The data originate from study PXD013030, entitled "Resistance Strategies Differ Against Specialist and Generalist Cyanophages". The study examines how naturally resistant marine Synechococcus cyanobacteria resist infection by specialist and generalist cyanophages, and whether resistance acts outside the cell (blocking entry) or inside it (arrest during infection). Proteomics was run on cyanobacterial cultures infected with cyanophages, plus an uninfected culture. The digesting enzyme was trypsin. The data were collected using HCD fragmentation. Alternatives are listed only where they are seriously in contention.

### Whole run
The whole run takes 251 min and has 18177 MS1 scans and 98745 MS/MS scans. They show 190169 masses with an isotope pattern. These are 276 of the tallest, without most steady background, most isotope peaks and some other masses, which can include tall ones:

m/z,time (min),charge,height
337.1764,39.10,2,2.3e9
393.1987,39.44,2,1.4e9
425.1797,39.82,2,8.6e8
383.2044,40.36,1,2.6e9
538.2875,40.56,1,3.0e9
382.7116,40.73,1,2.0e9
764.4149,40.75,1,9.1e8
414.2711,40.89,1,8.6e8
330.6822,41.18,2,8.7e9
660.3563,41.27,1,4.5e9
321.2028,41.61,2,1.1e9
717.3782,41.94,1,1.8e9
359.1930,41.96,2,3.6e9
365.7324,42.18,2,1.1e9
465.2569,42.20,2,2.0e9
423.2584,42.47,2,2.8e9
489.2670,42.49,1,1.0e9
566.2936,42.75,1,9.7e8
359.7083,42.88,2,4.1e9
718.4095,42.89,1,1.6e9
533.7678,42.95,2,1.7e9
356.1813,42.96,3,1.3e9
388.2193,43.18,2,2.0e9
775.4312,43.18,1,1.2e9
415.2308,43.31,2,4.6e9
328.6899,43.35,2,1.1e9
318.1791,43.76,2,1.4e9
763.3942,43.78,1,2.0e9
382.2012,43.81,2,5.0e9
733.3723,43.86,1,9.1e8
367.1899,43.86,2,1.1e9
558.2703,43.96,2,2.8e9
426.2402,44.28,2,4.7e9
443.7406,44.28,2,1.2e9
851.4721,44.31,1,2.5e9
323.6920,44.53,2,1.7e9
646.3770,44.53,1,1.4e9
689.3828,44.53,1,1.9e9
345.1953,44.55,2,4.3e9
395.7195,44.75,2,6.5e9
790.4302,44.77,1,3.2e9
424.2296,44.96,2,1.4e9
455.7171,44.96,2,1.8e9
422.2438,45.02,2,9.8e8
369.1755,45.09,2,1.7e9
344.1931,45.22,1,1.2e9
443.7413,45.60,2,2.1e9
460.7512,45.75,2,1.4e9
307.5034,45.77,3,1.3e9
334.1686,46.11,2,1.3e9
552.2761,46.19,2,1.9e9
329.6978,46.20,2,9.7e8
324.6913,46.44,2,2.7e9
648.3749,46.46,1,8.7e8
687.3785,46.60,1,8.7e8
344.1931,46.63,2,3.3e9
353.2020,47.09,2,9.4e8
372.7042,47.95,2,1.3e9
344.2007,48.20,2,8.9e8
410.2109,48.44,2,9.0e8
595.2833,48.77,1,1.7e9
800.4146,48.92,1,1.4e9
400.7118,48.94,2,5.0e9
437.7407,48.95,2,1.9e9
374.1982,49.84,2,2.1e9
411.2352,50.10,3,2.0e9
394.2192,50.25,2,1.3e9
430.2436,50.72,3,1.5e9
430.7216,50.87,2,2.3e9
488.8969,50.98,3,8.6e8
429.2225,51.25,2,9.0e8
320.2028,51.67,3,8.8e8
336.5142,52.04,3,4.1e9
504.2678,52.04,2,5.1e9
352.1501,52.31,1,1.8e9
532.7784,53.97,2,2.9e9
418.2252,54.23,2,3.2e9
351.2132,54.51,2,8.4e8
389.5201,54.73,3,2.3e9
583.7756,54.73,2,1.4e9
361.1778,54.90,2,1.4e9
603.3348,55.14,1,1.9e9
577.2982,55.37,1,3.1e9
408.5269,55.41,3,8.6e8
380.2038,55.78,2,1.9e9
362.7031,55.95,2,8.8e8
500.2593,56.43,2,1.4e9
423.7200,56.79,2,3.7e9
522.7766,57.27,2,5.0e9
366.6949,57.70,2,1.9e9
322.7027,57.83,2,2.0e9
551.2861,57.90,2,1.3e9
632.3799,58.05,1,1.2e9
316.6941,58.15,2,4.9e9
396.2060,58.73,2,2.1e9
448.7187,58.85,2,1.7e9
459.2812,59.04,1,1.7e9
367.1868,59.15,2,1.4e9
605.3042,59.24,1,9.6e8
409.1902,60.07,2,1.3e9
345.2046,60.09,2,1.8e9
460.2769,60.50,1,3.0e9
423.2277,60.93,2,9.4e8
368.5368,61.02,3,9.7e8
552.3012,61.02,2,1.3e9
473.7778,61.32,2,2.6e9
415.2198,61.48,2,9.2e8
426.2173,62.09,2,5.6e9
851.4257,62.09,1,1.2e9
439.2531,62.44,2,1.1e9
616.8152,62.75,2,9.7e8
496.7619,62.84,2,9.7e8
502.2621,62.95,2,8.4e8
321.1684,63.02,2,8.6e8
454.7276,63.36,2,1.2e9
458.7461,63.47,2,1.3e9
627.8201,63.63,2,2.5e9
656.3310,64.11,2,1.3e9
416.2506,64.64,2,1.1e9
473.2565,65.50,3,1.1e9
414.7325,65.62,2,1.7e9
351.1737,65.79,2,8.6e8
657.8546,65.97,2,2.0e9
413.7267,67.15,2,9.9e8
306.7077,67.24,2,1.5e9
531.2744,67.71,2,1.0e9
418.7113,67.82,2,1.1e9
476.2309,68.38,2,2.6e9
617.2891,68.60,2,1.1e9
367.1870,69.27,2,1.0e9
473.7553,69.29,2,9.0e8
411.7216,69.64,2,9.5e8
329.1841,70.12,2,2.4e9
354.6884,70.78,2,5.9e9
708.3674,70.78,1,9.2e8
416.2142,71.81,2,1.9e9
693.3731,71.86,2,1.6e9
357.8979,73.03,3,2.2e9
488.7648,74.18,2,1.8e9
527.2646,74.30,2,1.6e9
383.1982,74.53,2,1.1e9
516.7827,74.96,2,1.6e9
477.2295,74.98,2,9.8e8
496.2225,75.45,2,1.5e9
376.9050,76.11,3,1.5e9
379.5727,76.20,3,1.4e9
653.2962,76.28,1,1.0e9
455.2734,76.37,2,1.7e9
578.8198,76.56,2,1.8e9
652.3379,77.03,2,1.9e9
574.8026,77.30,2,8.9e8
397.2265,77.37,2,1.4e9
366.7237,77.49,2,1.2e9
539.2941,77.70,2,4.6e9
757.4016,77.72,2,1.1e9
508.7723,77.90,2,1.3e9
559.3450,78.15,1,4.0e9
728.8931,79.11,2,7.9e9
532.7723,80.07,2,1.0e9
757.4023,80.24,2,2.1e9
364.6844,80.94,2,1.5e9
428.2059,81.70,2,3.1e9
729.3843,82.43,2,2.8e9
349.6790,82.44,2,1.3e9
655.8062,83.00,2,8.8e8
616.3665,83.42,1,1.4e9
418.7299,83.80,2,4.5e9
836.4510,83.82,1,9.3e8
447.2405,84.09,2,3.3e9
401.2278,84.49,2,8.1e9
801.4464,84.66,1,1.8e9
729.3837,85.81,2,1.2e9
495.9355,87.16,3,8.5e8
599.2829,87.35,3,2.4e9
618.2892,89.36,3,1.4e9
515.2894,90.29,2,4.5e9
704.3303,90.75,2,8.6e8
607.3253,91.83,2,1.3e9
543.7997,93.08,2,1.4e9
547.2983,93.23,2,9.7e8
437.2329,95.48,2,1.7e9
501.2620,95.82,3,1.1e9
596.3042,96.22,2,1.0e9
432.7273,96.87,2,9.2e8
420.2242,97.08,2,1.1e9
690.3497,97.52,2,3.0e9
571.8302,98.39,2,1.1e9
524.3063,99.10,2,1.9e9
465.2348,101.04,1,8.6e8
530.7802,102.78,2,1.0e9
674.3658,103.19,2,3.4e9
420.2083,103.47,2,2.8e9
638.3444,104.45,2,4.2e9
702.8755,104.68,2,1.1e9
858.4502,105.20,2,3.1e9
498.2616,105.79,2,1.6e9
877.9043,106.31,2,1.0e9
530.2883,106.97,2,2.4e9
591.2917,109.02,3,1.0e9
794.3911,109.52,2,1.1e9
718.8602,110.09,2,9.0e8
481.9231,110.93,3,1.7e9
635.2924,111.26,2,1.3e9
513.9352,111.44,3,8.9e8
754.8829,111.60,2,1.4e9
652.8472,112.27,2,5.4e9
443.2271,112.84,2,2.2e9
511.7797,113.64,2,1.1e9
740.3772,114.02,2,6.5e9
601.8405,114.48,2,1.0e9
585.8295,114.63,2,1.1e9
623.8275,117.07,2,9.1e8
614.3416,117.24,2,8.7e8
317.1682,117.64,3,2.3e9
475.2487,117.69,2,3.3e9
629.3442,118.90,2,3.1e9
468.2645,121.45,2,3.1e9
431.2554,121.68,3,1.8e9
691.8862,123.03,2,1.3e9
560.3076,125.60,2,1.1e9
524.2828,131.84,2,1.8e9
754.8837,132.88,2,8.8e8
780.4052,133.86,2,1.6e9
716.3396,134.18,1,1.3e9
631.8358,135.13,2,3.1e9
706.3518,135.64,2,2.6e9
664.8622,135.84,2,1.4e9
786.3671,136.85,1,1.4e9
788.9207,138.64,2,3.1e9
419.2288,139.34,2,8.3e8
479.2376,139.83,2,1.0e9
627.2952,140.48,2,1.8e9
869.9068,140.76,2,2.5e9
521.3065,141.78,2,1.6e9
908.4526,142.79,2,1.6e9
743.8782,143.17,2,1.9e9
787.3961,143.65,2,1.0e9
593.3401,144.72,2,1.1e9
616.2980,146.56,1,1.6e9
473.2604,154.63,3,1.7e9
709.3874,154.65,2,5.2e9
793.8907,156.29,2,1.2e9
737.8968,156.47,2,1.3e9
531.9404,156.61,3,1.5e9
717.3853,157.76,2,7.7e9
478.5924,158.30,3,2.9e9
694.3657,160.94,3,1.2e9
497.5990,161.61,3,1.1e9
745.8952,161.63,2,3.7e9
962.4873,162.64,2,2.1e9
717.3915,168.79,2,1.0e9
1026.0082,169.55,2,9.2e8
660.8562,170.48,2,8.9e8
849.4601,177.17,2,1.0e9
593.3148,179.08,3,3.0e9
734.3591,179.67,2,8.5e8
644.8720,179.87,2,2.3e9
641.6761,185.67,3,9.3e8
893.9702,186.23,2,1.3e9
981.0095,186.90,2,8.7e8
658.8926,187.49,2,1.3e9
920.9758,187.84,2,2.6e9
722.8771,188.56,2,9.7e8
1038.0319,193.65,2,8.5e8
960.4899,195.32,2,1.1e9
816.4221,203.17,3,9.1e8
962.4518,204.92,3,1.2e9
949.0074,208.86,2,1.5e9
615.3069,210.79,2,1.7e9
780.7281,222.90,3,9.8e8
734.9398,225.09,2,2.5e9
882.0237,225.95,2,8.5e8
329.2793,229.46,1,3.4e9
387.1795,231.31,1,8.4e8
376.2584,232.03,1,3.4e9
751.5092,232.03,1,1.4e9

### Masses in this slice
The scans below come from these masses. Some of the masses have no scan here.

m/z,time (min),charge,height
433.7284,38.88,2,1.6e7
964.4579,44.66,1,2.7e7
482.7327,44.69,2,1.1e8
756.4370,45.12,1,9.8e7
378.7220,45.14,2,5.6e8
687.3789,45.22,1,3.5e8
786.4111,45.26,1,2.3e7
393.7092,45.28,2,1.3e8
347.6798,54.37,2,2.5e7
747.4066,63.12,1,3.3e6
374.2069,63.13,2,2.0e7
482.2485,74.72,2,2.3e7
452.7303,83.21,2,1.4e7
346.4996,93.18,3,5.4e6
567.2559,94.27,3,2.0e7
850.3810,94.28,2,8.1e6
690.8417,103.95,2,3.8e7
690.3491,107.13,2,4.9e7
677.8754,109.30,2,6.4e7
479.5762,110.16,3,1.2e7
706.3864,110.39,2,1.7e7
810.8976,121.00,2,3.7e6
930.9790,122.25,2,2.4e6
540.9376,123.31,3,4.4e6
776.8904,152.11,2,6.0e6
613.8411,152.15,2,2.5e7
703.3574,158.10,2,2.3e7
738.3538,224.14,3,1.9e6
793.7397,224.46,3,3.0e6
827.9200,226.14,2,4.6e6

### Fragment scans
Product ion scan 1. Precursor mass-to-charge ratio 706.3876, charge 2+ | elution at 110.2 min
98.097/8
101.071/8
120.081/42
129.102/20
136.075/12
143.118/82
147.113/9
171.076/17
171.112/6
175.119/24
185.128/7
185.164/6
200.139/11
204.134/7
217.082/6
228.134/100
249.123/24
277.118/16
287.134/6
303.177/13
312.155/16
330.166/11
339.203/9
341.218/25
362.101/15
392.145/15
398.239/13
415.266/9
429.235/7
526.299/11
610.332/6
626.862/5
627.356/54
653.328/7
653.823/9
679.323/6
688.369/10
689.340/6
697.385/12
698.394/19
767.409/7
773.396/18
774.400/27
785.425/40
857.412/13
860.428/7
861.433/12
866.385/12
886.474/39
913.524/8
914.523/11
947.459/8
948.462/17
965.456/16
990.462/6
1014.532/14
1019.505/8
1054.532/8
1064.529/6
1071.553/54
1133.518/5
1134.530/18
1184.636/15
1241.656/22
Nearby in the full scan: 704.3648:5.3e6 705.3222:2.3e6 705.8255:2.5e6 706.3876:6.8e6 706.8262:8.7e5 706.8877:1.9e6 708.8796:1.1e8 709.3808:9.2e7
Leading candidate: (+57.02)-IGLGQTSAPNLQR
Estimated confidence: 90%
What each peak is:
| m/z | ion |
|---|---|
| 228.134 | b2+ |
| 143.118 | a1+ |
| 1071.553 | y10+ |
| 886.474 | y8+ |
| 341.218 | b3+ |
| 175.119 | y1+ |
| 1241.656 | y12+ |
| 698.394 | y6+ |
| 1184.636 | y11+ |
| 1014.532 | y9+ |
| 398.239 | b4+ |
| 303.177 | y2+ |
| 697.385 | p-H2O++ |
| 200.139 | a2+ |
| 526.299 | b5+ |
| 101.071 | Q immonium |
| 1054.532 | y10-NH3+ |
| 767.409 | b8-H2O+ |
| 171.112 | b1+ |
| 287.134 | int(GQT) |

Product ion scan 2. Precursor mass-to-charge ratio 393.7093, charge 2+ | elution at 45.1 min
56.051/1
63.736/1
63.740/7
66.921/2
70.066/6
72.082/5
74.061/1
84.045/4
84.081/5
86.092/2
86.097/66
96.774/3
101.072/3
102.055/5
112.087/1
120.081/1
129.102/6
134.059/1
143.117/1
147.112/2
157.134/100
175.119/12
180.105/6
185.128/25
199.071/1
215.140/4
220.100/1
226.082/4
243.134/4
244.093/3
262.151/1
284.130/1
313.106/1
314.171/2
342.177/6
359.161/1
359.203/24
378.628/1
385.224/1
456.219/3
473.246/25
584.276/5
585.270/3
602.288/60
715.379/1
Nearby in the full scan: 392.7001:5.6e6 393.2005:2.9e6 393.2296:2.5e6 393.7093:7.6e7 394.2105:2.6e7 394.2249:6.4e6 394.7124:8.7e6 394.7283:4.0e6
Leading candidate: AIENPSR
Estimated confidence: 99%
What each peak is:
| m/z | ion |
|---|---|
| 157.134 | a2+ |
| 86.097 | L/I immonium |
| 602.288 | y5+ |
| 473.246 | y4+ |
| 185.128 | b2+ |
| 359.203 | y3+ |
| 175.119 | y1+ |
| 70.066 | P immonium |
| 342.177 | y3-NH3+ |
| 584.276 | y5-H2O+ |
| 102.055 | E immonium |
| 243.134 | int(IE) |
| 226.082 | int(EN-H2O) |
| 215.140 | int(IE-CO) |
| 84.045 | E-H2O immonium |
| 456.219 | y4-NH3+ |
| 244.093 | int(EN) |
| 314.171 | b3+ |
| 262.151 | y2+ |
| 715.379 | y6+ |
| 112.087 | R-NH3 immonium |

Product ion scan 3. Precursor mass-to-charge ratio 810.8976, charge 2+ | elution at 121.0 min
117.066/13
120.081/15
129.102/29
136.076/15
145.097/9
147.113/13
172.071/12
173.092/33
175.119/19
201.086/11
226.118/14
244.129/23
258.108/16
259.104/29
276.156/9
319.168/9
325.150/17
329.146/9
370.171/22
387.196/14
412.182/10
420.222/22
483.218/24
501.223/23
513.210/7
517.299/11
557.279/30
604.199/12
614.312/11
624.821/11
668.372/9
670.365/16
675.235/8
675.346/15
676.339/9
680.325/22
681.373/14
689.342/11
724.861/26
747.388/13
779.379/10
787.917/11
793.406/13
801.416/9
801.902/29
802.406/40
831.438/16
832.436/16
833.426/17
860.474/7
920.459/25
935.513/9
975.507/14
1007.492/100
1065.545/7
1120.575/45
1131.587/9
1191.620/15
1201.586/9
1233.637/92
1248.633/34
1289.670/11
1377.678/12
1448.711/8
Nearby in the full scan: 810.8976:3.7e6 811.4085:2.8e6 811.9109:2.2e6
Leading candidate: TAAEGAISSYIHTGSR
Estimated confidence: 90%
What each peak is:
| m/z | ion |
|---|---|
| 1007.492 | y9+ |
| 1120.575 | y10+ |
| 802.406 | p-H2O++ isotope |
| 1248.633 | y12+ |
| 173.092 | b2+ |
| 557.279 | y5+ |
| 801.902 | p-H2O++ |
| 724.861 | y14++ |
| 920.459 | y8+ |
| 483.218 | b6-H2O+ |
| 244.129 | b3+ |
| 680.325 | b14++ |
| 420.222 | y4+ |
| 175.119 | y1+ |
| 833.426 | y7+ |
| 258.108 | int(AEG) |
| 670.365 | y6+ |
| 136.076 | Y immonium |
| 1191.620 | y11+ |
| 226.118 | b3-H2O+ |
| 1377.678 | y13+ |
| 689.342 | y13++ |
| 614.312 | b7+ |
| 624.821 | y12++ |
| 201.086 | int(AE) |
| 412.182 | b5-H2O+ |
| 145.097 | a2+ |
| 329.146 | int(AAEG) |
| 1201.586 | b12+ |
| 1448.711 | y14+ |

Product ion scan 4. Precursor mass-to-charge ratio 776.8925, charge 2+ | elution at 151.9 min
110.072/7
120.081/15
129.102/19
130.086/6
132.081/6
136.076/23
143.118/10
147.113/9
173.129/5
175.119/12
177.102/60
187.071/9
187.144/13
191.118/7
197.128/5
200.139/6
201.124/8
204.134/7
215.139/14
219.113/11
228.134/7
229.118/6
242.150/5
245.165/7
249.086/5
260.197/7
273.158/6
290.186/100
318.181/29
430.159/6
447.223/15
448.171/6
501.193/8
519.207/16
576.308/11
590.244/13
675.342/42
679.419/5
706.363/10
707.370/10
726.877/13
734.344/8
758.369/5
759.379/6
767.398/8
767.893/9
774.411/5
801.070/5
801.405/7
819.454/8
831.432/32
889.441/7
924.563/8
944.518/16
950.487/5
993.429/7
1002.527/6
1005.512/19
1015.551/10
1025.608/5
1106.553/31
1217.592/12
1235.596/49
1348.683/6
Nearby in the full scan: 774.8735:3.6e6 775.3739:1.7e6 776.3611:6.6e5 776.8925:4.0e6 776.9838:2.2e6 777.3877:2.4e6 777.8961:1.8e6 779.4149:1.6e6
Leading candidate: (+57.02)-FLETGELSTEELK
Estimated confidence: 80%
What each peak is:
| m/z | ion |
|---|---|
| 290.186 | a2+ |
| 177.102 | a1+ |
| 1235.596 | y11+ |
| 1106.553 | y10+ |
| 318.181 | b2+ |
| 1005.512 | y9+ |
| 129.102 | y1-H2O+ |
| 447.223 | b3+ |
| 120.081 | F immonium |
| 1217.592 | y11-H2O+ |
| 706.363 | y6+ |
| 767.893 | p-H2O++ |
| 147.113 | y1+ |
| 187.071 | int(GE) |
| 819.454 | y7+ |
| 201.124 | int(LS) |
| 734.344 | b6+ |
| 260.197 | y2+ |
| 1348.683 | y12+ |
| 130.086 | y1-NH3+ |
| 173.129 | int(LS-CO) |

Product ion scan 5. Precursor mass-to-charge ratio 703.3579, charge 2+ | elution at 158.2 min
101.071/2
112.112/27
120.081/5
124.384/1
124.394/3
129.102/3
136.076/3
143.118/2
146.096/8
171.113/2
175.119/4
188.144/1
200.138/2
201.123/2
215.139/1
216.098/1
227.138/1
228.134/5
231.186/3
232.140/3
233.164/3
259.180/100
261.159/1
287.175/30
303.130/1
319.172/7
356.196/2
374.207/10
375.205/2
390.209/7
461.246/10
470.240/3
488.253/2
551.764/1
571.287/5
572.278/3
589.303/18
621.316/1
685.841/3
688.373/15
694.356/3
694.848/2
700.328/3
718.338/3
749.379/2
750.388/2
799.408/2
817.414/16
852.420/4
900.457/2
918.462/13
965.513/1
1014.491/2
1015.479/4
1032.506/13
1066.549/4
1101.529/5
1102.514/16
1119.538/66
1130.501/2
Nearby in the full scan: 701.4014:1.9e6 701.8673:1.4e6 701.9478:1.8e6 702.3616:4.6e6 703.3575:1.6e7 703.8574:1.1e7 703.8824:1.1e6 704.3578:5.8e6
Leading candidate: (+26.02)-FLSNTEVQAASGR
Estimated confidence: 70%
What each peak is:
| m/z | ion |
|---|---|
| 259.180 | a2+ |
| 1119.538 | y11+ |
| 287.175 | b2+ |
| 589.303 | b5+ |
| 1102.514 | y11-NH3+ |
| 817.414 | b7+ |
| 688.373 | y7+ |
| 918.462 | y9+ |
| 1032.506 | y10+ |
| 374.207 | b3+ |
| 461.246 | y5+ |
| 146.096 | a1+ |
| 319.172 | y3+ |
| 390.209 | y4+ |
| 1101.529 | y11-H2O+ |
| 228.134 | int(VQ) |
| 120.081 | F immonium |
| 571.287 | b5-H2O+ |
| 175.119 | y1+ |
| 1015.479 | y10-NH3+ |
| 232.140 | y2+ |
| 718.338 | b6+ |
| 694.356 | p-H2O++ |
| 700.328 | b6-H2O+ |
| 470.240 | b4-H2O+ |
| 488.253 | b4+ |
| 200.138 | int(VQ-CO) |
| 201.123 | int(LS) |
| 694.848 | p-NH3++ |
| 101.071 | Q immonium |
| 356.196 | b3-H2O+ |
| 1014.491 | y10-H2O+ |
| 900.457 | y9-H2O+ |
| 303.130 | int(SNT) |
| 551.764 | y11-NH3++ |
| 216.098 | int(NT) |

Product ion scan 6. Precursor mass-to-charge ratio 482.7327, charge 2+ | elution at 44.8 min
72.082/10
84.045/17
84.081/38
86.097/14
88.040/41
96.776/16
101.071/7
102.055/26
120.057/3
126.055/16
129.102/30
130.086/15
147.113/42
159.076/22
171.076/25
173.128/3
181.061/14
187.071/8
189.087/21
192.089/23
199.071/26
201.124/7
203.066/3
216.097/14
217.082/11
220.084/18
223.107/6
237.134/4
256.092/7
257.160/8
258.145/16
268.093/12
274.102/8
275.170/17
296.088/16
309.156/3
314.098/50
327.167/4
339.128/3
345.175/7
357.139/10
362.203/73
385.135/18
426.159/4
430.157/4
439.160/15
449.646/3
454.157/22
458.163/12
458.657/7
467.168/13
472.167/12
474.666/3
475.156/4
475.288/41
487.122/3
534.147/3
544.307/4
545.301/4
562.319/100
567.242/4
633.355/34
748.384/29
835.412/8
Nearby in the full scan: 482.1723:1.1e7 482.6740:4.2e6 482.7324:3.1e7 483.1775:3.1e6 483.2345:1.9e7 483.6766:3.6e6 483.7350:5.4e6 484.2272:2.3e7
Leading candidate: ESDASLSQK
Estimated confidence: 99%
What each peak is:
| m/z | ion |
|---|---|
| 562.319 | y5+ |
| 362.203 | y3+ |
| 314.098 | b3-H2O+ |
| 147.113 | y1+ |
| 475.288 | y4+ |
| 88.040 | D immonium |
| 84.081 | K-NH3 immonium |
| 633.355 | y6+ |
| 129.102 | y1-H2O+ |
| 748.384 | y7+ |
| 102.055 | a1+ |
| 199.071 | b2-H2O+ |
| 159.076 | int(AS) |
| 189.087 | a2+ |
| 385.135 | b4-H2O+ |
| 275.170 | y2+ |
| 84.045 | E-H2O immonium |
| 258.145 | y2-NH3+ |
| 130.086 | y1-NH3+ |
| 86.097 | L/I immonium |
| 216.097 | int(SQ) |
| 472.167 | b5-H2O+ |
| 217.082 | b2+ |
| 187.071 | int(DA) |
| 274.102 | int(SDA) |
| 257.160 | y2-H2O+ |
| 835.412 | y8+ |
| 101.071 | Q immonium |
| 201.124 | int(SL) |
| 256.092 | int(SDA-H2O) |
| 345.175 | y3-NH3+ |
| 544.307 | y5-H2O+ |
| 173.128 | int(SL-CO) |
| 203.066 | int(SD) |

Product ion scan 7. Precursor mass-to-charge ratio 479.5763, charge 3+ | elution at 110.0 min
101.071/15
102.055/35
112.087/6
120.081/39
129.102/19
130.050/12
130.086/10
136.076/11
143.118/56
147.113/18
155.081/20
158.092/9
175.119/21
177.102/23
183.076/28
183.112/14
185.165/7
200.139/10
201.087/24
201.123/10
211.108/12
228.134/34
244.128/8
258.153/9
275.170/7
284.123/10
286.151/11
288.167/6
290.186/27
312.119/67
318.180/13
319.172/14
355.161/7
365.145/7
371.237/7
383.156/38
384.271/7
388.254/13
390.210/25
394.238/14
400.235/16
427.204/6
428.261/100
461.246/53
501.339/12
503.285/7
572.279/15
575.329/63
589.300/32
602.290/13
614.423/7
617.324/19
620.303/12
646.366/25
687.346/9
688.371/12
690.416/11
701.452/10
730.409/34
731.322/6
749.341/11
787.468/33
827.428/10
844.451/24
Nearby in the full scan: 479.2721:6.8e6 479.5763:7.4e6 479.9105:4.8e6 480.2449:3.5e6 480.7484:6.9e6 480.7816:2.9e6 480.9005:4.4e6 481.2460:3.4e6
Leading candidate: (+57.02)-FLSNTEVQAASGR
Estimated confidence: 65%
What each peak is:
| m/z | ion |
|---|---|
| 461.246 | y5+ |
| 120.081 | F immonium |
| 102.055 | E immonium |
| 589.300 | y6+ |
| 290.186 | a2+ |
| 390.210 | y4+ |
| 177.102 | a1+ |
| 175.119 | y1+ |
| 572.279 | y6-NH3+ |
| 101.071 | Q immonium |
| 319.172 | y3+ |
| 318.180 | b2+ |
| 602.290 | b5-H2O+ |
| 688.371 | y7+ |
| 620.303 | b5+ |
| 286.151 | y6-H2O++ |
| 749.341 | b6+ |
| 158.092 | y1-NH3+ |
| 112.087 | R-NH3 immonium |

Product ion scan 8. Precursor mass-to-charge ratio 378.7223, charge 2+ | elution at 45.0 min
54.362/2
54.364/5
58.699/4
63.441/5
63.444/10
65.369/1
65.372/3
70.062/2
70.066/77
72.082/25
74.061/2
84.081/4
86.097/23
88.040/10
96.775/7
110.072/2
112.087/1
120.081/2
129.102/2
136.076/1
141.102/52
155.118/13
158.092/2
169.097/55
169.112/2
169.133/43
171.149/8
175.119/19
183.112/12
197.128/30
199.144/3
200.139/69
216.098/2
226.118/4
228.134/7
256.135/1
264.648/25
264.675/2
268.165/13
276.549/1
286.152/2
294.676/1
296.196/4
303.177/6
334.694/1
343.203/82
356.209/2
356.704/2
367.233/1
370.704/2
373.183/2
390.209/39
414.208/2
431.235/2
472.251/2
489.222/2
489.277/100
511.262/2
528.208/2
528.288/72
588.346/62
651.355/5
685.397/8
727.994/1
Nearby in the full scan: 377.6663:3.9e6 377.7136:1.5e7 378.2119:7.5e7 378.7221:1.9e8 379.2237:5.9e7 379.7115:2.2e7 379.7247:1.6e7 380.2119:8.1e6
Leading candidate: APVVSQR
Estimated confidence: 99%
What each peak is:
| m/z | ion |
|---|---|
| 489.277 | y4+ |
| 343.203 | y6++ |
| 70.066 | P immonium |
| 588.346 | y5+ |
| 169.097 | b2+ |
| 141.102 | a2+ |
| 169.133 | int(PV-CO) |
| 390.209 | y3+ |
| 197.128 | int(PV) |
| 72.082 | V immonium |
| 175.119 | y1+ |
| 268.165 | b3+ |
| 685.397 | y6+ |
| 171.149 | int(VV-CO) |
| 303.177 | y2+ |
| 296.196 | int(PVV) |
| 199.144 | int(VV) |
| 472.251 | y4-NH3+ |
| 158.092 | y1-NH3+ |
| 286.152 | y2-NH3+ |
| 216.098 | int(SQ) |
| 373.183 | y3-NH3+ |
| 112.087 | R-NH3 immonium |
| 294.676 | y5++ |
| 334.694 | y6-NH3++ |
| 367.233 | b4+ |

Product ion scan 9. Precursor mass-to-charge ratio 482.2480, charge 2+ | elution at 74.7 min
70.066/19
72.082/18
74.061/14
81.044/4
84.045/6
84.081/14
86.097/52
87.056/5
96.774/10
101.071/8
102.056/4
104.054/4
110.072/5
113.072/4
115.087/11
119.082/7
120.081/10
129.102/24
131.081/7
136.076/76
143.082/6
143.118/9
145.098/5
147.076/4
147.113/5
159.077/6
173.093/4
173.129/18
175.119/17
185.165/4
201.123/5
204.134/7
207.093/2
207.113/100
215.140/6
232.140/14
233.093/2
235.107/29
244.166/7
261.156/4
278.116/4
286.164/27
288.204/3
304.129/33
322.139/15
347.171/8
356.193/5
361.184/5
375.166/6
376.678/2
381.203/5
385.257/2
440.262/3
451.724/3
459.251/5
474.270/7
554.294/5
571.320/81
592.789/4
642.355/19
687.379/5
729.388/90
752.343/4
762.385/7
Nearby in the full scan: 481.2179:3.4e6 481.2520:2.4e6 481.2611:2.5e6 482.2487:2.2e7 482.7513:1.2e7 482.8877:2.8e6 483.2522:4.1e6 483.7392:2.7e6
Leading candidate: AYSAPLEGR
Estimated confidence: 99%
What each peak is:
| m/z | ion |
|---|---|
| 207.113 | a2+ |
| 729.388 | y7+ |
| 571.320 | y5+ |
| 136.076 | Y immonium |
| 86.097 | L/I immonium |
| 304.129 | b3-H2O+ |
| 235.107 | b2+ |
| 286.164 | y5++ |
| 642.355 | y6+ |
| 70.066 | P immonium |
| 175.119 | y1+ |
| 322.139 | b3+ |
| 232.140 | y2+ |
| 131.081 | int(SA-CO) |
| 474.270 | y4+ |
| 375.166 | b4-H2O+ |
| 84.045 | E-H2O immonium |
| 159.077 | int(SA) |
| 361.184 | y3+ |
| 356.193 | y7-H2O++ |
| 554.294 | y5-NH3+ |
| 102.056 | E immonium |

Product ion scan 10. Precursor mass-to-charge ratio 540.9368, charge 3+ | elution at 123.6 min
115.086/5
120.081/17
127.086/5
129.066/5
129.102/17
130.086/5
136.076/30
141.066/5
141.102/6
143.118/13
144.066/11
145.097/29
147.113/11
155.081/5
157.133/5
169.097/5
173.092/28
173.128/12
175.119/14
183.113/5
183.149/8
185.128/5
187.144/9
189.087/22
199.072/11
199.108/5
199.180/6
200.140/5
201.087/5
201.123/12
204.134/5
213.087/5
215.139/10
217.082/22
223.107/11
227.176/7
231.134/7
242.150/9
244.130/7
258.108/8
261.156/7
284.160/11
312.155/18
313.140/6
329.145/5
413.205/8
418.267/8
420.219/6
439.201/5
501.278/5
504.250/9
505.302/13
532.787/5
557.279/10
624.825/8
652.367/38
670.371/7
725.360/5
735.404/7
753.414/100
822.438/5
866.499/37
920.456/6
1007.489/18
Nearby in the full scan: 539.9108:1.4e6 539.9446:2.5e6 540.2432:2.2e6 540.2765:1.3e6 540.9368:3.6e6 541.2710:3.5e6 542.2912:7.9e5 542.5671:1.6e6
The same neutral mass as scan 3, at another charge, but 3 min later. Shared peaks include scan 3's b3+, y1+, y4+, y5+, y6+, y8+, y9+ and y12++.
Leading candidate: TAAEGAISSYIHTGSR
Estimated confidence: 99%
What each peak is:
| m/z | ion |
|---|---|
| 136.076 | Y immonium |
| 145.097 | a2+ |
| 173.092 | b2+ |
| 1007.489 | y9+ |
| 175.119 | y1+ |
| 557.279 | y5+ |
| 242.150 | int(GAI) |
| 504.250 | y9++ |
| 624.825 | y12++ |
| 258.108 | int(AEG) |
| 244.130 | b3+ |
| 670.371 | y6+ |
| 420.219 | y4+ |
| 920.456 | y8+ |
| 155.081 | b2-H2O+ |
| 329.145 | int(AAEG) |

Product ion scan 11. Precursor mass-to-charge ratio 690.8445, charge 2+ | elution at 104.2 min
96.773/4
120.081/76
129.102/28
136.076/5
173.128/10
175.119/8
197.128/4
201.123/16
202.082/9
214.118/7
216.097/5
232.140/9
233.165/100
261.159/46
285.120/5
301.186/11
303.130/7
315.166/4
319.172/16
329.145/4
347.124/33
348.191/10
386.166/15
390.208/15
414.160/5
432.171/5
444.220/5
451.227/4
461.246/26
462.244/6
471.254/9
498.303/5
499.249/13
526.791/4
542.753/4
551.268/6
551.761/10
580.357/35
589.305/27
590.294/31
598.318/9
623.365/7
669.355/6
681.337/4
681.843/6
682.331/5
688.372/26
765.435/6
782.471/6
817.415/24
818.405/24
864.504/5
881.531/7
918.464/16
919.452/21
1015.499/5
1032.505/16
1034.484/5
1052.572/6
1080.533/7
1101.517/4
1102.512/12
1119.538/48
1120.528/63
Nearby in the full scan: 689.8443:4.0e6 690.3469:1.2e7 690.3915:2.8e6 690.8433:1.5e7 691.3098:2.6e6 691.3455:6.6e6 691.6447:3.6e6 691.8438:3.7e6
Leading candidate: FLSNTEVQAASGR at M+1
Estimated confidence: 85%
What each peak is:
| m/z | ion |
|---|---|
| 233.165 | a2+ |
| 120.081 | F immonium |
| 1119.538 | y11+ |
| 261.159 | b2+ |
| 589.305 | y6+ |
| 461.246 | y5+ |
| 688.372 | y7+ |
| 817.415 | y8+ |
| 919.452 | b8+ |
| 201.123 | int(LS) |
| 918.464 | y9+ |
| 319.172 | y3+ |
| 1032.505 | y10+ |
| 390.208 | y4+ |
| 1102.512 | y11-NH3+ |
| 348.191 | b3+ |
| 173.128 | int(LS-CO) |
| 551.761 | y11-NH3++ |
| 202.082 | int(SN) |
| 232.140 | y2+ |
| 175.119 | y1+ |
| 303.130 | int(SNT) |
| 551.268 | y11-H2O++ |
| 216.097 | int(NT) |
| 285.120 | int(SNT-H2O) |
| 444.220 | b4-H2O+ |
| 432.171 | int(SNTE) |
| 1101.517 | y11-H2O+ |
| 451.227 | y9-NH3++ |
| 315.166 | int(LSN) |

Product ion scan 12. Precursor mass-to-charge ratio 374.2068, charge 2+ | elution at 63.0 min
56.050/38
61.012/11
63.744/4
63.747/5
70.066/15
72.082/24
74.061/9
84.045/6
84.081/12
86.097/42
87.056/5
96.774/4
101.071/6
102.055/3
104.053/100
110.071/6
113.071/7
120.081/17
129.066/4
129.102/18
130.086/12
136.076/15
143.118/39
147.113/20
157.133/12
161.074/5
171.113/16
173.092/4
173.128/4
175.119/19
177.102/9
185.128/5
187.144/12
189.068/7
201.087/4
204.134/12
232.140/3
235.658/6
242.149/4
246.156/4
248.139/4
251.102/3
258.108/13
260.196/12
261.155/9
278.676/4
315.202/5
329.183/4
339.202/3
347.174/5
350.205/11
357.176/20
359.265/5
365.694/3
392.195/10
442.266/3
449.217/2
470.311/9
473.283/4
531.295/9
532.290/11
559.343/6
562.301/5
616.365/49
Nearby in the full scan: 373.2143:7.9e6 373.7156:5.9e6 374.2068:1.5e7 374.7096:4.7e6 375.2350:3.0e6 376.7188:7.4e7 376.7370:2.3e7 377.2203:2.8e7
Leading candidate: MGAEVIK
Estimated confidence: 99%
What each peak is:
| m/z | ion |
|---|---|
| 104.053 | M immonium |
| 616.365 | y6+ |
| 86.097 | L/I immonium |
| 72.082 | V immonium |
| 147.113 | y1+ |
| 357.176 | int(GAEV) |
| 129.102 | y1-H2O+ |
| 258.108 | int(GAE) |
| 260.196 | y2+ |
| 130.086 | y1-NH3+ |
| 84.081 | K-NH3 immonium |
| 189.068 | b2+ |
| 84.045 | E-H2O immonium |
| 559.343 | y5+ |
| 161.074 | a2+ |
| 359.265 | y3+ |
| 365.694 | p-NH3++ |
| 102.055 | E immonium |

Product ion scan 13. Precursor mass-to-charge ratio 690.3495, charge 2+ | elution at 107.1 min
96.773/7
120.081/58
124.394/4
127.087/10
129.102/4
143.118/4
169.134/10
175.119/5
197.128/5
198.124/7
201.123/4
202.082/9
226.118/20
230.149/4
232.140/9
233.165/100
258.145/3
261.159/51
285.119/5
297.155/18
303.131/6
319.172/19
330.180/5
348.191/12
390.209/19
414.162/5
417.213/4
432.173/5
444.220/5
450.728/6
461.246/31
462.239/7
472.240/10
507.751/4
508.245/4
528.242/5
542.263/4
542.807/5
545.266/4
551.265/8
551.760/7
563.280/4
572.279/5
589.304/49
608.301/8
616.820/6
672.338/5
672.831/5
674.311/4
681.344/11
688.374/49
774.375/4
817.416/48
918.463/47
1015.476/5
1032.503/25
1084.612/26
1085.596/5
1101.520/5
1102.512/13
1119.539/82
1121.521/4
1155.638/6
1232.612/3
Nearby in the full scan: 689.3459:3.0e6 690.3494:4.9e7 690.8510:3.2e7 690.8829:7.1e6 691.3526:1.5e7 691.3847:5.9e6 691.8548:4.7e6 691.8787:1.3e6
Leading candidate: FLSNTEVQAASGR
Estimated confidence: 99%
What each peak is:
| m/z | ion |
|---|---|
| 233.165 | a2+ |
| 1119.539 | y11+ |
| 120.081 | F immonium |
| 261.159 | b2+ |
| 688.374 | y7+ |
| 589.304 | y6+ |
| 817.416 | y8+ |
| 918.463 | y9+ |
| 461.246 | y5+ |
| 1032.503 | y10+ |
| 390.209 | y4+ |
| 319.172 | y3+ |
| 1102.512 | y11-NH3+ |
| 348.191 | b3+ |
| 681.344 | p-H2O++ |
| 202.082 | int(SN) |
| 232.140 | y2+ |
| 551.265 | y11-H2O++ |
| 608.301 | y12-NH3++ |
| 551.760 | y11-NH3++ |
| 462.239 | b4+ |
| 303.131 | int(SNT) |
| 616.820 | y12++ |
| 450.728 | y9-H2O++ |
| 1101.520 | y11-H2O+ |
| 1015.476 | y10-NH3+ |
| 444.220 | b4-H2O+ |
| 285.119 | int(SNT-H2O) |
| 175.119 | y1+ |
| 432.173 | int(SNTE) |
| 572.279 | y6-NH3+ |
| 330.180 | b3-H2O+ |
| 545.266 | b5-H2O+ |
| 563.280 | b5+ |
| 507.751 | y10-H2O++ |
| 201.123 | int(LS) |
| 508.245 | y10-NH3++ |
| 674.311 | b6-H2O+ |
| 1232.612 | y12+ |

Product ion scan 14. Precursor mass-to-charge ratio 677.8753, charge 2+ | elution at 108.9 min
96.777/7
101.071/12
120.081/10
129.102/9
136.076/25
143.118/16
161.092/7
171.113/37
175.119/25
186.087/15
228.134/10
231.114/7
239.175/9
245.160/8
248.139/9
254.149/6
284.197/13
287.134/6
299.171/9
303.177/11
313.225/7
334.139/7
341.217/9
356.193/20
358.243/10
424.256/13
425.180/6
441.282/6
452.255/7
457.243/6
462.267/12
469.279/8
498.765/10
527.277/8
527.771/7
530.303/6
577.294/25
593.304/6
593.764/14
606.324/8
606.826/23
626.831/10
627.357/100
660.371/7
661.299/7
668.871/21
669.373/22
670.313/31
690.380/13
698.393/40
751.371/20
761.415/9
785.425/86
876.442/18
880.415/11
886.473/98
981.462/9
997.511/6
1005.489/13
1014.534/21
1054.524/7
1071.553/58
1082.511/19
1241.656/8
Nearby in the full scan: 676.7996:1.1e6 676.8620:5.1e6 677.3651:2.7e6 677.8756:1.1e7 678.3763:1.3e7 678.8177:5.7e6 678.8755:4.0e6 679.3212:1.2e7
Relative to scan 1, this peptide measures about 57.02 Da lighter. Recurring here: that scan's y1+, y2+, y6+, y8+, y9+, y10+ and y12+. Shifted by that mass: that scan's b2+ to 171.113, b3+ to 284.197, b4+ to 341.217, b5+ to 469.279.
Leading candidate: IGLGQTSAPNLQR
Estimated confidence: 99%
What each peak is:
| m/z | ion |
|---|---|
| 627.357 | y5+ |
| 886.473 | y8+ |
| 785.425 | y7+ |
| 1071.553 | y10+ |
| 698.393 | y6+ |
| 171.113 | b2+ |
| 175.119 | y1+ |
| 669.373 | p-H2O++ isotope |
| 668.871 | p-H2O++ |
| 1014.534 | y9+ |
| 356.193 | int(NLQ) |
| 143.118 | a2+ |
| 186.087 | int(GQ) |
| 284.197 | b3+ |
| 101.071 | Q immonium |
| 303.177 | y2+ |
| 498.765 | y9-H2O++ |
| 228.134 | int(NL) |
| 299.171 | int(LGQ) |
| 341.217 | b4+ |
| 469.279 | b5+ |
| 527.277 | y10-H2O++ |
| 1241.656 | y12+ |
| 527.771 | y10-NH3++ |
| 1054.524 | y10-NH3+ |
| 313.225 | a4+ |
| 287.134 | int(GQT) |
| 997.511 | y9-NH3+ |
| 441.282 | a5+ |
| 530.303 | y4+ |

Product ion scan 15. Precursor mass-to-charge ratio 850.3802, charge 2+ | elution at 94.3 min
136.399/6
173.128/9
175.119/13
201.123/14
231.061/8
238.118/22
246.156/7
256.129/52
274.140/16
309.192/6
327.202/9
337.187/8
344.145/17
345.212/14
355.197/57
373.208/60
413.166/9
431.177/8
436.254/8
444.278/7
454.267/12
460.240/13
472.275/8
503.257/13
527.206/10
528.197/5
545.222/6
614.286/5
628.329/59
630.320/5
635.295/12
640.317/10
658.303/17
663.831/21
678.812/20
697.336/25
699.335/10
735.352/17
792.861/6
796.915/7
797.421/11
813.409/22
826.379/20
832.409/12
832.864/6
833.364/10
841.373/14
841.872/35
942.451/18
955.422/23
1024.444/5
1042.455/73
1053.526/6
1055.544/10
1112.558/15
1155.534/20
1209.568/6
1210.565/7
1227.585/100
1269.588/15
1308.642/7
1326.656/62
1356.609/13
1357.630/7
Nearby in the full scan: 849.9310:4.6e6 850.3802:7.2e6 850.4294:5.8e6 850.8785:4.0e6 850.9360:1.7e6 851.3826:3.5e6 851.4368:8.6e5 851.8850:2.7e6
Leading candidate: DDLSNLSEEGHEQAR
Estimated confidence: 99%
What each peak is:
| m/z | ion |
|---|---|
| 1042.455 | y9+ |
| 841.872 | p-NH3++ |
| 697.336 | y6+ |
| 955.422 | y8+ |
| 826.379 | y7+ |
| 678.812 | y12++ |
| 1155.534 | y10+ |
| 658.303 | b6+ |
| 344.145 | b3+ |
| 735.352 | y13++ |
| 1269.588 | y11+ |
| 841.373 | p-H2O++ |
| 175.119 | y1+ |
| 1356.609 | y12+ |
| 503.257 | y4+ |
| 635.295 | y11++ |
| 640.317 | y5+ |
| 527.206 | b5-H2O+ |
| 413.166 | b4-H2O+ |
| 431.177 | b4+ |
| 231.061 | b2+ |
| 246.156 | y2+ |
| 545.222 | b5+ |
| 792.861 | y14++ |
| 528.197 | b5-NH3+ |
| 1024.444 | y9-H2O+ |
Likely interfering peptide: ATTVVDGLEGQPASPEK, 2+, precursor 849.93. Ions: b3+ 274.140, b4+ 373.208, y4+ 460.240, b5+ 472.275, y6+ 628.329, y8+ 813.409, y9+ 942.451, y11+ 1112.558, y12+ 1227.585, b14+ 1326.656

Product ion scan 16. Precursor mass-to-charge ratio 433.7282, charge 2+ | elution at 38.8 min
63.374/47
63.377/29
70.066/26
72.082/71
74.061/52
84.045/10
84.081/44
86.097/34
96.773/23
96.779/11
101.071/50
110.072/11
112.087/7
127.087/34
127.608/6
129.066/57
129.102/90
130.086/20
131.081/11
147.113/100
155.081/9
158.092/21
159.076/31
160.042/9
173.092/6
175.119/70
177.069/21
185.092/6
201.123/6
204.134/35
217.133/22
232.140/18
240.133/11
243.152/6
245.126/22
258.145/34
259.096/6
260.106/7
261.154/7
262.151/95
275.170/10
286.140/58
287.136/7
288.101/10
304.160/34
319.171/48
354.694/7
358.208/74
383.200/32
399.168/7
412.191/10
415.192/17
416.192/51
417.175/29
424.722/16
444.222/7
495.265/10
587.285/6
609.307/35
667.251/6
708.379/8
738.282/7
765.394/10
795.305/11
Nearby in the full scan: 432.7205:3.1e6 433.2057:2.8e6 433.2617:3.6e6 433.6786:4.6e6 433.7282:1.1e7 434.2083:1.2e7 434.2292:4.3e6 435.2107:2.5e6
Leading candidate: TGVNHPGGK
Estimated confidence: 99%
What each peak is:
| m/z | ion |
|---|---|
| 147.113 | y1+ |
| 129.102 | y1-H2O+ |
| 358.208 | y4+ |
| 72.082 | V immonium |
| 74.061 | a1+ |
| 84.081 | K-NH3 immonium |
| 204.134 | y2+ |
| 609.307 | y6+ |
| 258.145 | b3+ |
| 383.200 | y8++ |
| 159.076 | b2+ |
| 70.066 | P immonium |
| 130.086 | y1-NH3+ |
| 424.722 | p-H2O++ |
| 110.072 | H immonium |
| 131.081 | a2+ |
| 240.133 | b3-H2O+ |
| 765.394 | y8+ |
| 495.265 | y5+ |
| 708.379 | y7+ |
| 354.694 | y7++ |
| 261.154 | y3+ |

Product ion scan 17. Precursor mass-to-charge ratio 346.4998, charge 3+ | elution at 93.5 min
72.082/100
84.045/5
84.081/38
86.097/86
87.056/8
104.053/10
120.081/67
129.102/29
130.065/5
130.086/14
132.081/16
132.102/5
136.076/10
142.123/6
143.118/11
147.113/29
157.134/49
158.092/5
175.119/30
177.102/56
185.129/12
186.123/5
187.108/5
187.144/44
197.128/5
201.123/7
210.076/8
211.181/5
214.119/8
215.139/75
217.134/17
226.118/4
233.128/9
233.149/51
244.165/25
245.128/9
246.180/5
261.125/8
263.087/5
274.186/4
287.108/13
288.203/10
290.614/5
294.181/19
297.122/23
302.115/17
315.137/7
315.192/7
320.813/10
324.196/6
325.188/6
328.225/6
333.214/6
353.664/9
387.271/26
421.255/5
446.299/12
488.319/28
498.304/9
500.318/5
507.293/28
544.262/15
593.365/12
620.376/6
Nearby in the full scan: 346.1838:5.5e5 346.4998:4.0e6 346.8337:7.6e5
Leading candidate: no confident match

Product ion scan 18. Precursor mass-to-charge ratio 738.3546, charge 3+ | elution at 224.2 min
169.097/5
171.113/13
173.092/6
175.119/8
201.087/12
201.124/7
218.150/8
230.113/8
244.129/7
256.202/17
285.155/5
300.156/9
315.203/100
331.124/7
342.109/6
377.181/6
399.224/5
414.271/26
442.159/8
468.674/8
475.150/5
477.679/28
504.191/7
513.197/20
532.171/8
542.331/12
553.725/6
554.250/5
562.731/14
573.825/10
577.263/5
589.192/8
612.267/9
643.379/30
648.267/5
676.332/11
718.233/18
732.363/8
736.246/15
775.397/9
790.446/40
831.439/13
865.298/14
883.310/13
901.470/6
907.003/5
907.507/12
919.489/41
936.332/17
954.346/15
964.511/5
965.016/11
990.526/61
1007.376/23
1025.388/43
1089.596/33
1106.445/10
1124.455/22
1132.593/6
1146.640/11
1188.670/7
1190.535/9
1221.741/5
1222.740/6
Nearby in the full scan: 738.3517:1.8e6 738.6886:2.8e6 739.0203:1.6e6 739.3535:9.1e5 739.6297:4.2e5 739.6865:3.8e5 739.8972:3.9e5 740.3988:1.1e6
Leading candidate: ETM(+15.99)DGGEFAAVVAEFTQVPAK
Estimated confidence: 99%
What each peak is:
| m/z | ion |
|---|---|
| 315.203 | y3+ |
| 990.526 | y9+ |
| 1025.388 | b10+ |
| 919.489 | y8+ |
| 790.446 | y7+ |
| 1089.596 | y10+ |
| 643.379 | y6+ |
| 414.271 | y4+ |
| 1007.376 | b10-H2O+ |
| 1124.455 | b11+ |
| 718.233 | b7-H2O+ |
| 936.332 | b9-H2O+ |
| 736.246 | b7+ |
| 954.346 | b9+ |
| 865.298 | b8-H2O+ |
| 883.310 | b8+ |
| 171.113 | int(AV) |
| 201.087 | int(AE) |
| 542.331 | y5+ |
| 1106.445 | b11-H2O+ |
| 300.156 | int(VAE) |
| 218.150 | y2+ |
| 532.171 | b5-H2O+ |
| 589.192 | b6-H2O+ |
| 230.113 | int(TQ) |
| 201.124 | y2-NH3+ |
| 1188.670 | y11+ |
| 377.181 | int(FTQ) |
| 901.470 | y8-H2O+ |
| 173.092 | int(AE-CO) |
| 169.097 | int(PA) |
| 399.224 | int(VVAE) |
| 475.150 | b4-H2O+ |

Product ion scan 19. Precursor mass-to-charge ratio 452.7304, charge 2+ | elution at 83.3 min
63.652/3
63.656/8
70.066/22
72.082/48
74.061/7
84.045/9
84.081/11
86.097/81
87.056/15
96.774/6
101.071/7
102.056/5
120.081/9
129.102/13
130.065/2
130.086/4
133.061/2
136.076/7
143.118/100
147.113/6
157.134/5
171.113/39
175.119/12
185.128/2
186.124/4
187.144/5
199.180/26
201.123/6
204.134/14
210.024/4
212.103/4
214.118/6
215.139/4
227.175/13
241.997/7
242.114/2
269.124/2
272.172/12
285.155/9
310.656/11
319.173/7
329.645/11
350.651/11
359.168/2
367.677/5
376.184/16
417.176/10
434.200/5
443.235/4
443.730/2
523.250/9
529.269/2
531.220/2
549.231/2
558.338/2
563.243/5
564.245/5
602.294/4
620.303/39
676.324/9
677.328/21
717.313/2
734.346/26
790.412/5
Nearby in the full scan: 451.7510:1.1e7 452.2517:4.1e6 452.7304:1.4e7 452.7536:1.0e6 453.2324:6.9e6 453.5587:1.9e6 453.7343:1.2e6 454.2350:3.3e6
Leading candidate: AVNPFGDGK
Estimated confidence: 99%
What each peak is:
| m/z | ion |
|---|---|
| 143.118 | a2+ |
| 72.082 | V immonium |
| 620.303 | y6+ |
| 171.113 | b2+ |
| 734.346 | y7+ |
| 70.066 | P immonium |
| 376.184 | y4+ |
| 87.056 | N immonium |
| 204.134 | y2+ |
| 129.102 | y1-H2O+ |
| 84.081 | K-NH3 immonium |
| 310.656 | y6++ |
| 417.176 | int(PFGD) |
| 285.155 | b3+ |
| 120.081 | F immonium |
| 523.250 | y5+ |
| 147.113 | y1+ |
| 214.118 | int(VN) |
| 367.677 | y7++ |
| 130.086 | y1-NH3+ |
| 186.124 | y2-H2O+ |
| 212.103 | int(NP) |
| 602.294 | y6-H2O+ |
| 359.168 | int(NPF) |
| 717.313 | y7-NH3+ |

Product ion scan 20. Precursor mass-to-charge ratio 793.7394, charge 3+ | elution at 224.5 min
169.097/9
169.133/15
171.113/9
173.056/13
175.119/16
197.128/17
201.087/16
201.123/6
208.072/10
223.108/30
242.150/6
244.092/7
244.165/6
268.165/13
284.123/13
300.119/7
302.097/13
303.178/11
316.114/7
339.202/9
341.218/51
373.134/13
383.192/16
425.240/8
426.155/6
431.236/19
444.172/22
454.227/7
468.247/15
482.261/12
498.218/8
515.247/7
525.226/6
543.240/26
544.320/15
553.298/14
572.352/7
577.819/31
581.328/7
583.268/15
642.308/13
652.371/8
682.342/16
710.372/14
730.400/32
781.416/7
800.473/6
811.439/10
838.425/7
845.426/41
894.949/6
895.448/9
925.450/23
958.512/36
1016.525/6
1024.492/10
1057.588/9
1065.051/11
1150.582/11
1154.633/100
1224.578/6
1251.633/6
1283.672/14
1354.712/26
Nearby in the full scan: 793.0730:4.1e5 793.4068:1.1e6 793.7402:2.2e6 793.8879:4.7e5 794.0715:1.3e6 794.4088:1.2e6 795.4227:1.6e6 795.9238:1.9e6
Leading candidate: GDEAAVVDPAVAEPVIDWLQQR at M+1
Estimated confidence: 90%
What each peak is:
| m/z | ion |
|---|---|
| 1154.633 | y9+ |
| 341.218 | int(AAVV) |
| 845.426 | y6+ |
| 958.512 | y7+ |
| 730.400 | y5+ |
| 577.819 | y9++ |
| 1354.712 | y11+ |
| 543.240 | b6+ |
| 444.172 | b5+ |
| 431.236 | y3+ |
| 197.128 | int(PV) |
| 201.087 | int(EA) |
| 383.192 | int(VDPA) |
| 175.119 | y1+ |
| 169.133 | int(PV-CO) |
| 544.320 | y4+ |
| 468.247 | int(PAVAE) |
| 1283.672 | y10+ |
| 173.056 | b2+ |
| 284.123 | int(DPA) |
| 373.134 | b4+ |
| 642.308 | b7+ |
| 268.165 | int(PAV) |
| 302.097 | b3+ |
| 303.178 | y2+ |
| 1024.492 | b11+ |
| 811.439 | y14++ |
| 339.202 | int(PAVA) |
| 171.113 | int(AV) |
| 169.097 | int(PA) |
| 1057.588 | y8+ |
| 425.240 | int(PVID) |
| 316.114 | int(DEA) |
| 515.247 | a6+ |
| 242.150 | int(LQ) |
| 525.226 | b6-H2O+ |
| 1224.578 | b13+ |

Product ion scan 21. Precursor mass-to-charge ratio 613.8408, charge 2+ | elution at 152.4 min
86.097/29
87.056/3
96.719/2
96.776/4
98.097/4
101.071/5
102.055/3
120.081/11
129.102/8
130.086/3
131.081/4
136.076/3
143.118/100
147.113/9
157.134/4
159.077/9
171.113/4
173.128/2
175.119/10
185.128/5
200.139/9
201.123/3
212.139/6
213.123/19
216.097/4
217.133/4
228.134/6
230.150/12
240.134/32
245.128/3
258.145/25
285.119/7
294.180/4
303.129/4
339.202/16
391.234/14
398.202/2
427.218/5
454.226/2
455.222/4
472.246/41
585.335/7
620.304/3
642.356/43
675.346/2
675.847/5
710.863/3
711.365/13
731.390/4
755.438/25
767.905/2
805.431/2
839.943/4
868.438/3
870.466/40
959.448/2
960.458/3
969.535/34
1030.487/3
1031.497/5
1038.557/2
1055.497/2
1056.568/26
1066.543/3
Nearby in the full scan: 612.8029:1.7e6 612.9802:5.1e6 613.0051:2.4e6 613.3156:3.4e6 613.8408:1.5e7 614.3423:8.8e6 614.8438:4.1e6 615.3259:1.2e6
Leading candidate: (+57.02)-LSVDLGLPAER
Estimated confidence: 85%
What each peak is:
| m/z | ion |
|---|---|
| 143.118 | a1+ |
| 642.356 | b6+ |
| 472.246 | b4+ |
| 870.466 | y8+ |
| 969.535 | y9+ |
| 240.134 | b2-H2O+ |
| 86.097 | L/I immonium |
| 1056.568 | y10+ |
| 258.145 | b2+ |
| 755.438 | b7+ |
| 339.202 | b3-H2O+ |
| 230.150 | a2+ |
| 175.119 | y1+ |
| 585.335 | b5+ |
| 427.218 | y8-NH3++ |
| 455.222 | y4-NH3+ |
| 171.113 | b1+ |
| 102.055 | E immonium |
| 1038.557 | y10-H2O+ |
| 454.226 | b4-H2O+ |

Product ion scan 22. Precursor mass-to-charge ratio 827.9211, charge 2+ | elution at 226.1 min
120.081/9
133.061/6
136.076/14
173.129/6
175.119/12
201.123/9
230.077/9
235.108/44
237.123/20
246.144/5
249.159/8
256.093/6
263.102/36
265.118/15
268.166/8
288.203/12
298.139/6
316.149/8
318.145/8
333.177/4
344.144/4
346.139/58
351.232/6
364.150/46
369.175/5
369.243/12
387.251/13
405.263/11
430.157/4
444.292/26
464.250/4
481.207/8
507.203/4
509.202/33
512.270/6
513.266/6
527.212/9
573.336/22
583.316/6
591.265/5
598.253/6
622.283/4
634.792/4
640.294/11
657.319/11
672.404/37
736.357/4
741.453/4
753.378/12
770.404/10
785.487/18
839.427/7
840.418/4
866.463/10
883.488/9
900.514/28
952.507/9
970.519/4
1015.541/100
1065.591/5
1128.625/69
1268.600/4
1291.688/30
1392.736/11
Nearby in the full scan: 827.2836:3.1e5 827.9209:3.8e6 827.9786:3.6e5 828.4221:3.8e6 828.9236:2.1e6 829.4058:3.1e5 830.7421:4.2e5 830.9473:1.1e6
Leading candidate: DFTYIDDIVEGVLR
Estimated confidence: 98%
What each peak is:
| m/z | ion |
|---|---|
| 1015.541 | y9+ |
| 1128.625 | y10+ |
| 346.139 | b3-H2O+ |
| 364.150 | b3+ |
| 235.108 | a2+ |
| 672.404 | y6+ |
| 263.102 | b2+ |
| 509.202 | b4-H2O+ |
| 1291.688 | y11+ |
| 900.514 | y8+ |
| 444.292 | y4+ |
| 573.336 | y5+ |
| 237.123 | int(TY-CO) |
| 785.487 | y7+ |
| 265.118 | int(TY) |
| 136.076 | Y immonium |
| 288.203 | y2+ |
| 175.119 | y1+ |
| 640.294 | b5+ |
| 1392.736 | y12+ |
| 770.404 | y13++ |
| 527.212 | b4+ |
| 120.081 | F immonium |
| 883.488 | y8-NH3+ |
| 622.283 | b5-H2O+ |
| 344.144 | int(IDD) |

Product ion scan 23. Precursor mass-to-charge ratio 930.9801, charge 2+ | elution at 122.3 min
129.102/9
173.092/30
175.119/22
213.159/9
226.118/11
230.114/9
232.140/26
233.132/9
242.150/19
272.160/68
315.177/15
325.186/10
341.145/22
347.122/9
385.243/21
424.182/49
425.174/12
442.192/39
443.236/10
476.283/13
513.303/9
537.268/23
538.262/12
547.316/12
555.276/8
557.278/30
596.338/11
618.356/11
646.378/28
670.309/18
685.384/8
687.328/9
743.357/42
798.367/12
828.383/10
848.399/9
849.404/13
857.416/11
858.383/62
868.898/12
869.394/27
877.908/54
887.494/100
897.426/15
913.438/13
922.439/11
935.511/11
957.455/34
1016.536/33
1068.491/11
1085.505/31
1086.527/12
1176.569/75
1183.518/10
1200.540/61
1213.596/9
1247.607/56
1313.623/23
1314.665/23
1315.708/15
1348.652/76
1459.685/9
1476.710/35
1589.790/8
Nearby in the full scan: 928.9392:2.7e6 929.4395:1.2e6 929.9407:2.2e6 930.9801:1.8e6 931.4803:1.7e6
Leading candidate: TAVLQTAC(+57.02)EPATAASTIR
Estimated confidence: 99%
What each peak is:
| m/z | ion |
|---|---|
| 887.494 | y9+ |
| 1348.652 | y13+ |
| 1176.569 | y11+ |
| 272.160 | b3+ |
| 1247.607 | y12+ |
| 1476.710 | y14+ |
| 1016.536 | y10+ |
| 173.092 | b2+ |
| 175.119 | y1+ |
| 385.243 | b4+ |
| 242.150 | int(LQ) |
| 476.283 | y4+ |
| 547.316 | y5+ |
| 618.356 | y6+ |
| 596.338 | b6-H2O+ |
| 1459.685 | y14-NH3+ |
| 513.303 | b5+ |
| 213.159 | int(VL) |
| 230.114 | int(QT) |
| 1589.790 | y15+ |
| 685.384 | b7+ |

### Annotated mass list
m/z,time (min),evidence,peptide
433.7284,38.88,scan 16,TGVNHPGGK
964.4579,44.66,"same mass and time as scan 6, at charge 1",ESDASLSQK
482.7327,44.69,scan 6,ESDASLSQK
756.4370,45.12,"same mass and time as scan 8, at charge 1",APVVSQR
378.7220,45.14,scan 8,APVVSQR
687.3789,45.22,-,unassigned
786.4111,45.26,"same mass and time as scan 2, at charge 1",AIENPSR
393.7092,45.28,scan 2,AIENPSR
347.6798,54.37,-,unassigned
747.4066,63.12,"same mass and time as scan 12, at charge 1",MGAEVIK
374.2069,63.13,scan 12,MGAEVIK
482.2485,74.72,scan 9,AYSAPLEGR
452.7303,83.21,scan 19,AVNPFGDGK
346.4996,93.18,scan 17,unassigned
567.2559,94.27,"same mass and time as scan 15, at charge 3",DDLSNLSEEGHEQAR
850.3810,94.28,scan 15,DDLSNLSEEGHEQAR
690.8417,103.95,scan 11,FLSNTEVQAASGR at M+1
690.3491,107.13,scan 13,FLSNTEVQAASGR
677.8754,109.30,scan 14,IGLGQTSAPNLQR
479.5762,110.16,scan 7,(+57.02)-FLSNTEVQAASGR (uncertain)
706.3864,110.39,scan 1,(+57.02)-IGLGQTSAPNLQR
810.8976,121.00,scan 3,TAAEGAISSYIHTGSR
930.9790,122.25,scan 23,TAVLQTAC(+57.02)EPATAASTIR
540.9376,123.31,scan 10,TAAEGAISSYIHTGSR
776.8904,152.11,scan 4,(+57.02)-FLETGELSTEELK (uncertain)
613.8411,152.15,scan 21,(+57.02)-LSVDLGLPAER
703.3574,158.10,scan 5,(+26.02)-FLSNTEVQAASGR (uncertain)
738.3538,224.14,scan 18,ETM(+15.99)DGGEFAAVVAEFTQVPAK
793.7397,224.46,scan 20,GDEAAVVDPAVAEPVIDWLQQR at M+1
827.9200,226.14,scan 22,DFTYIDDIVEGVLR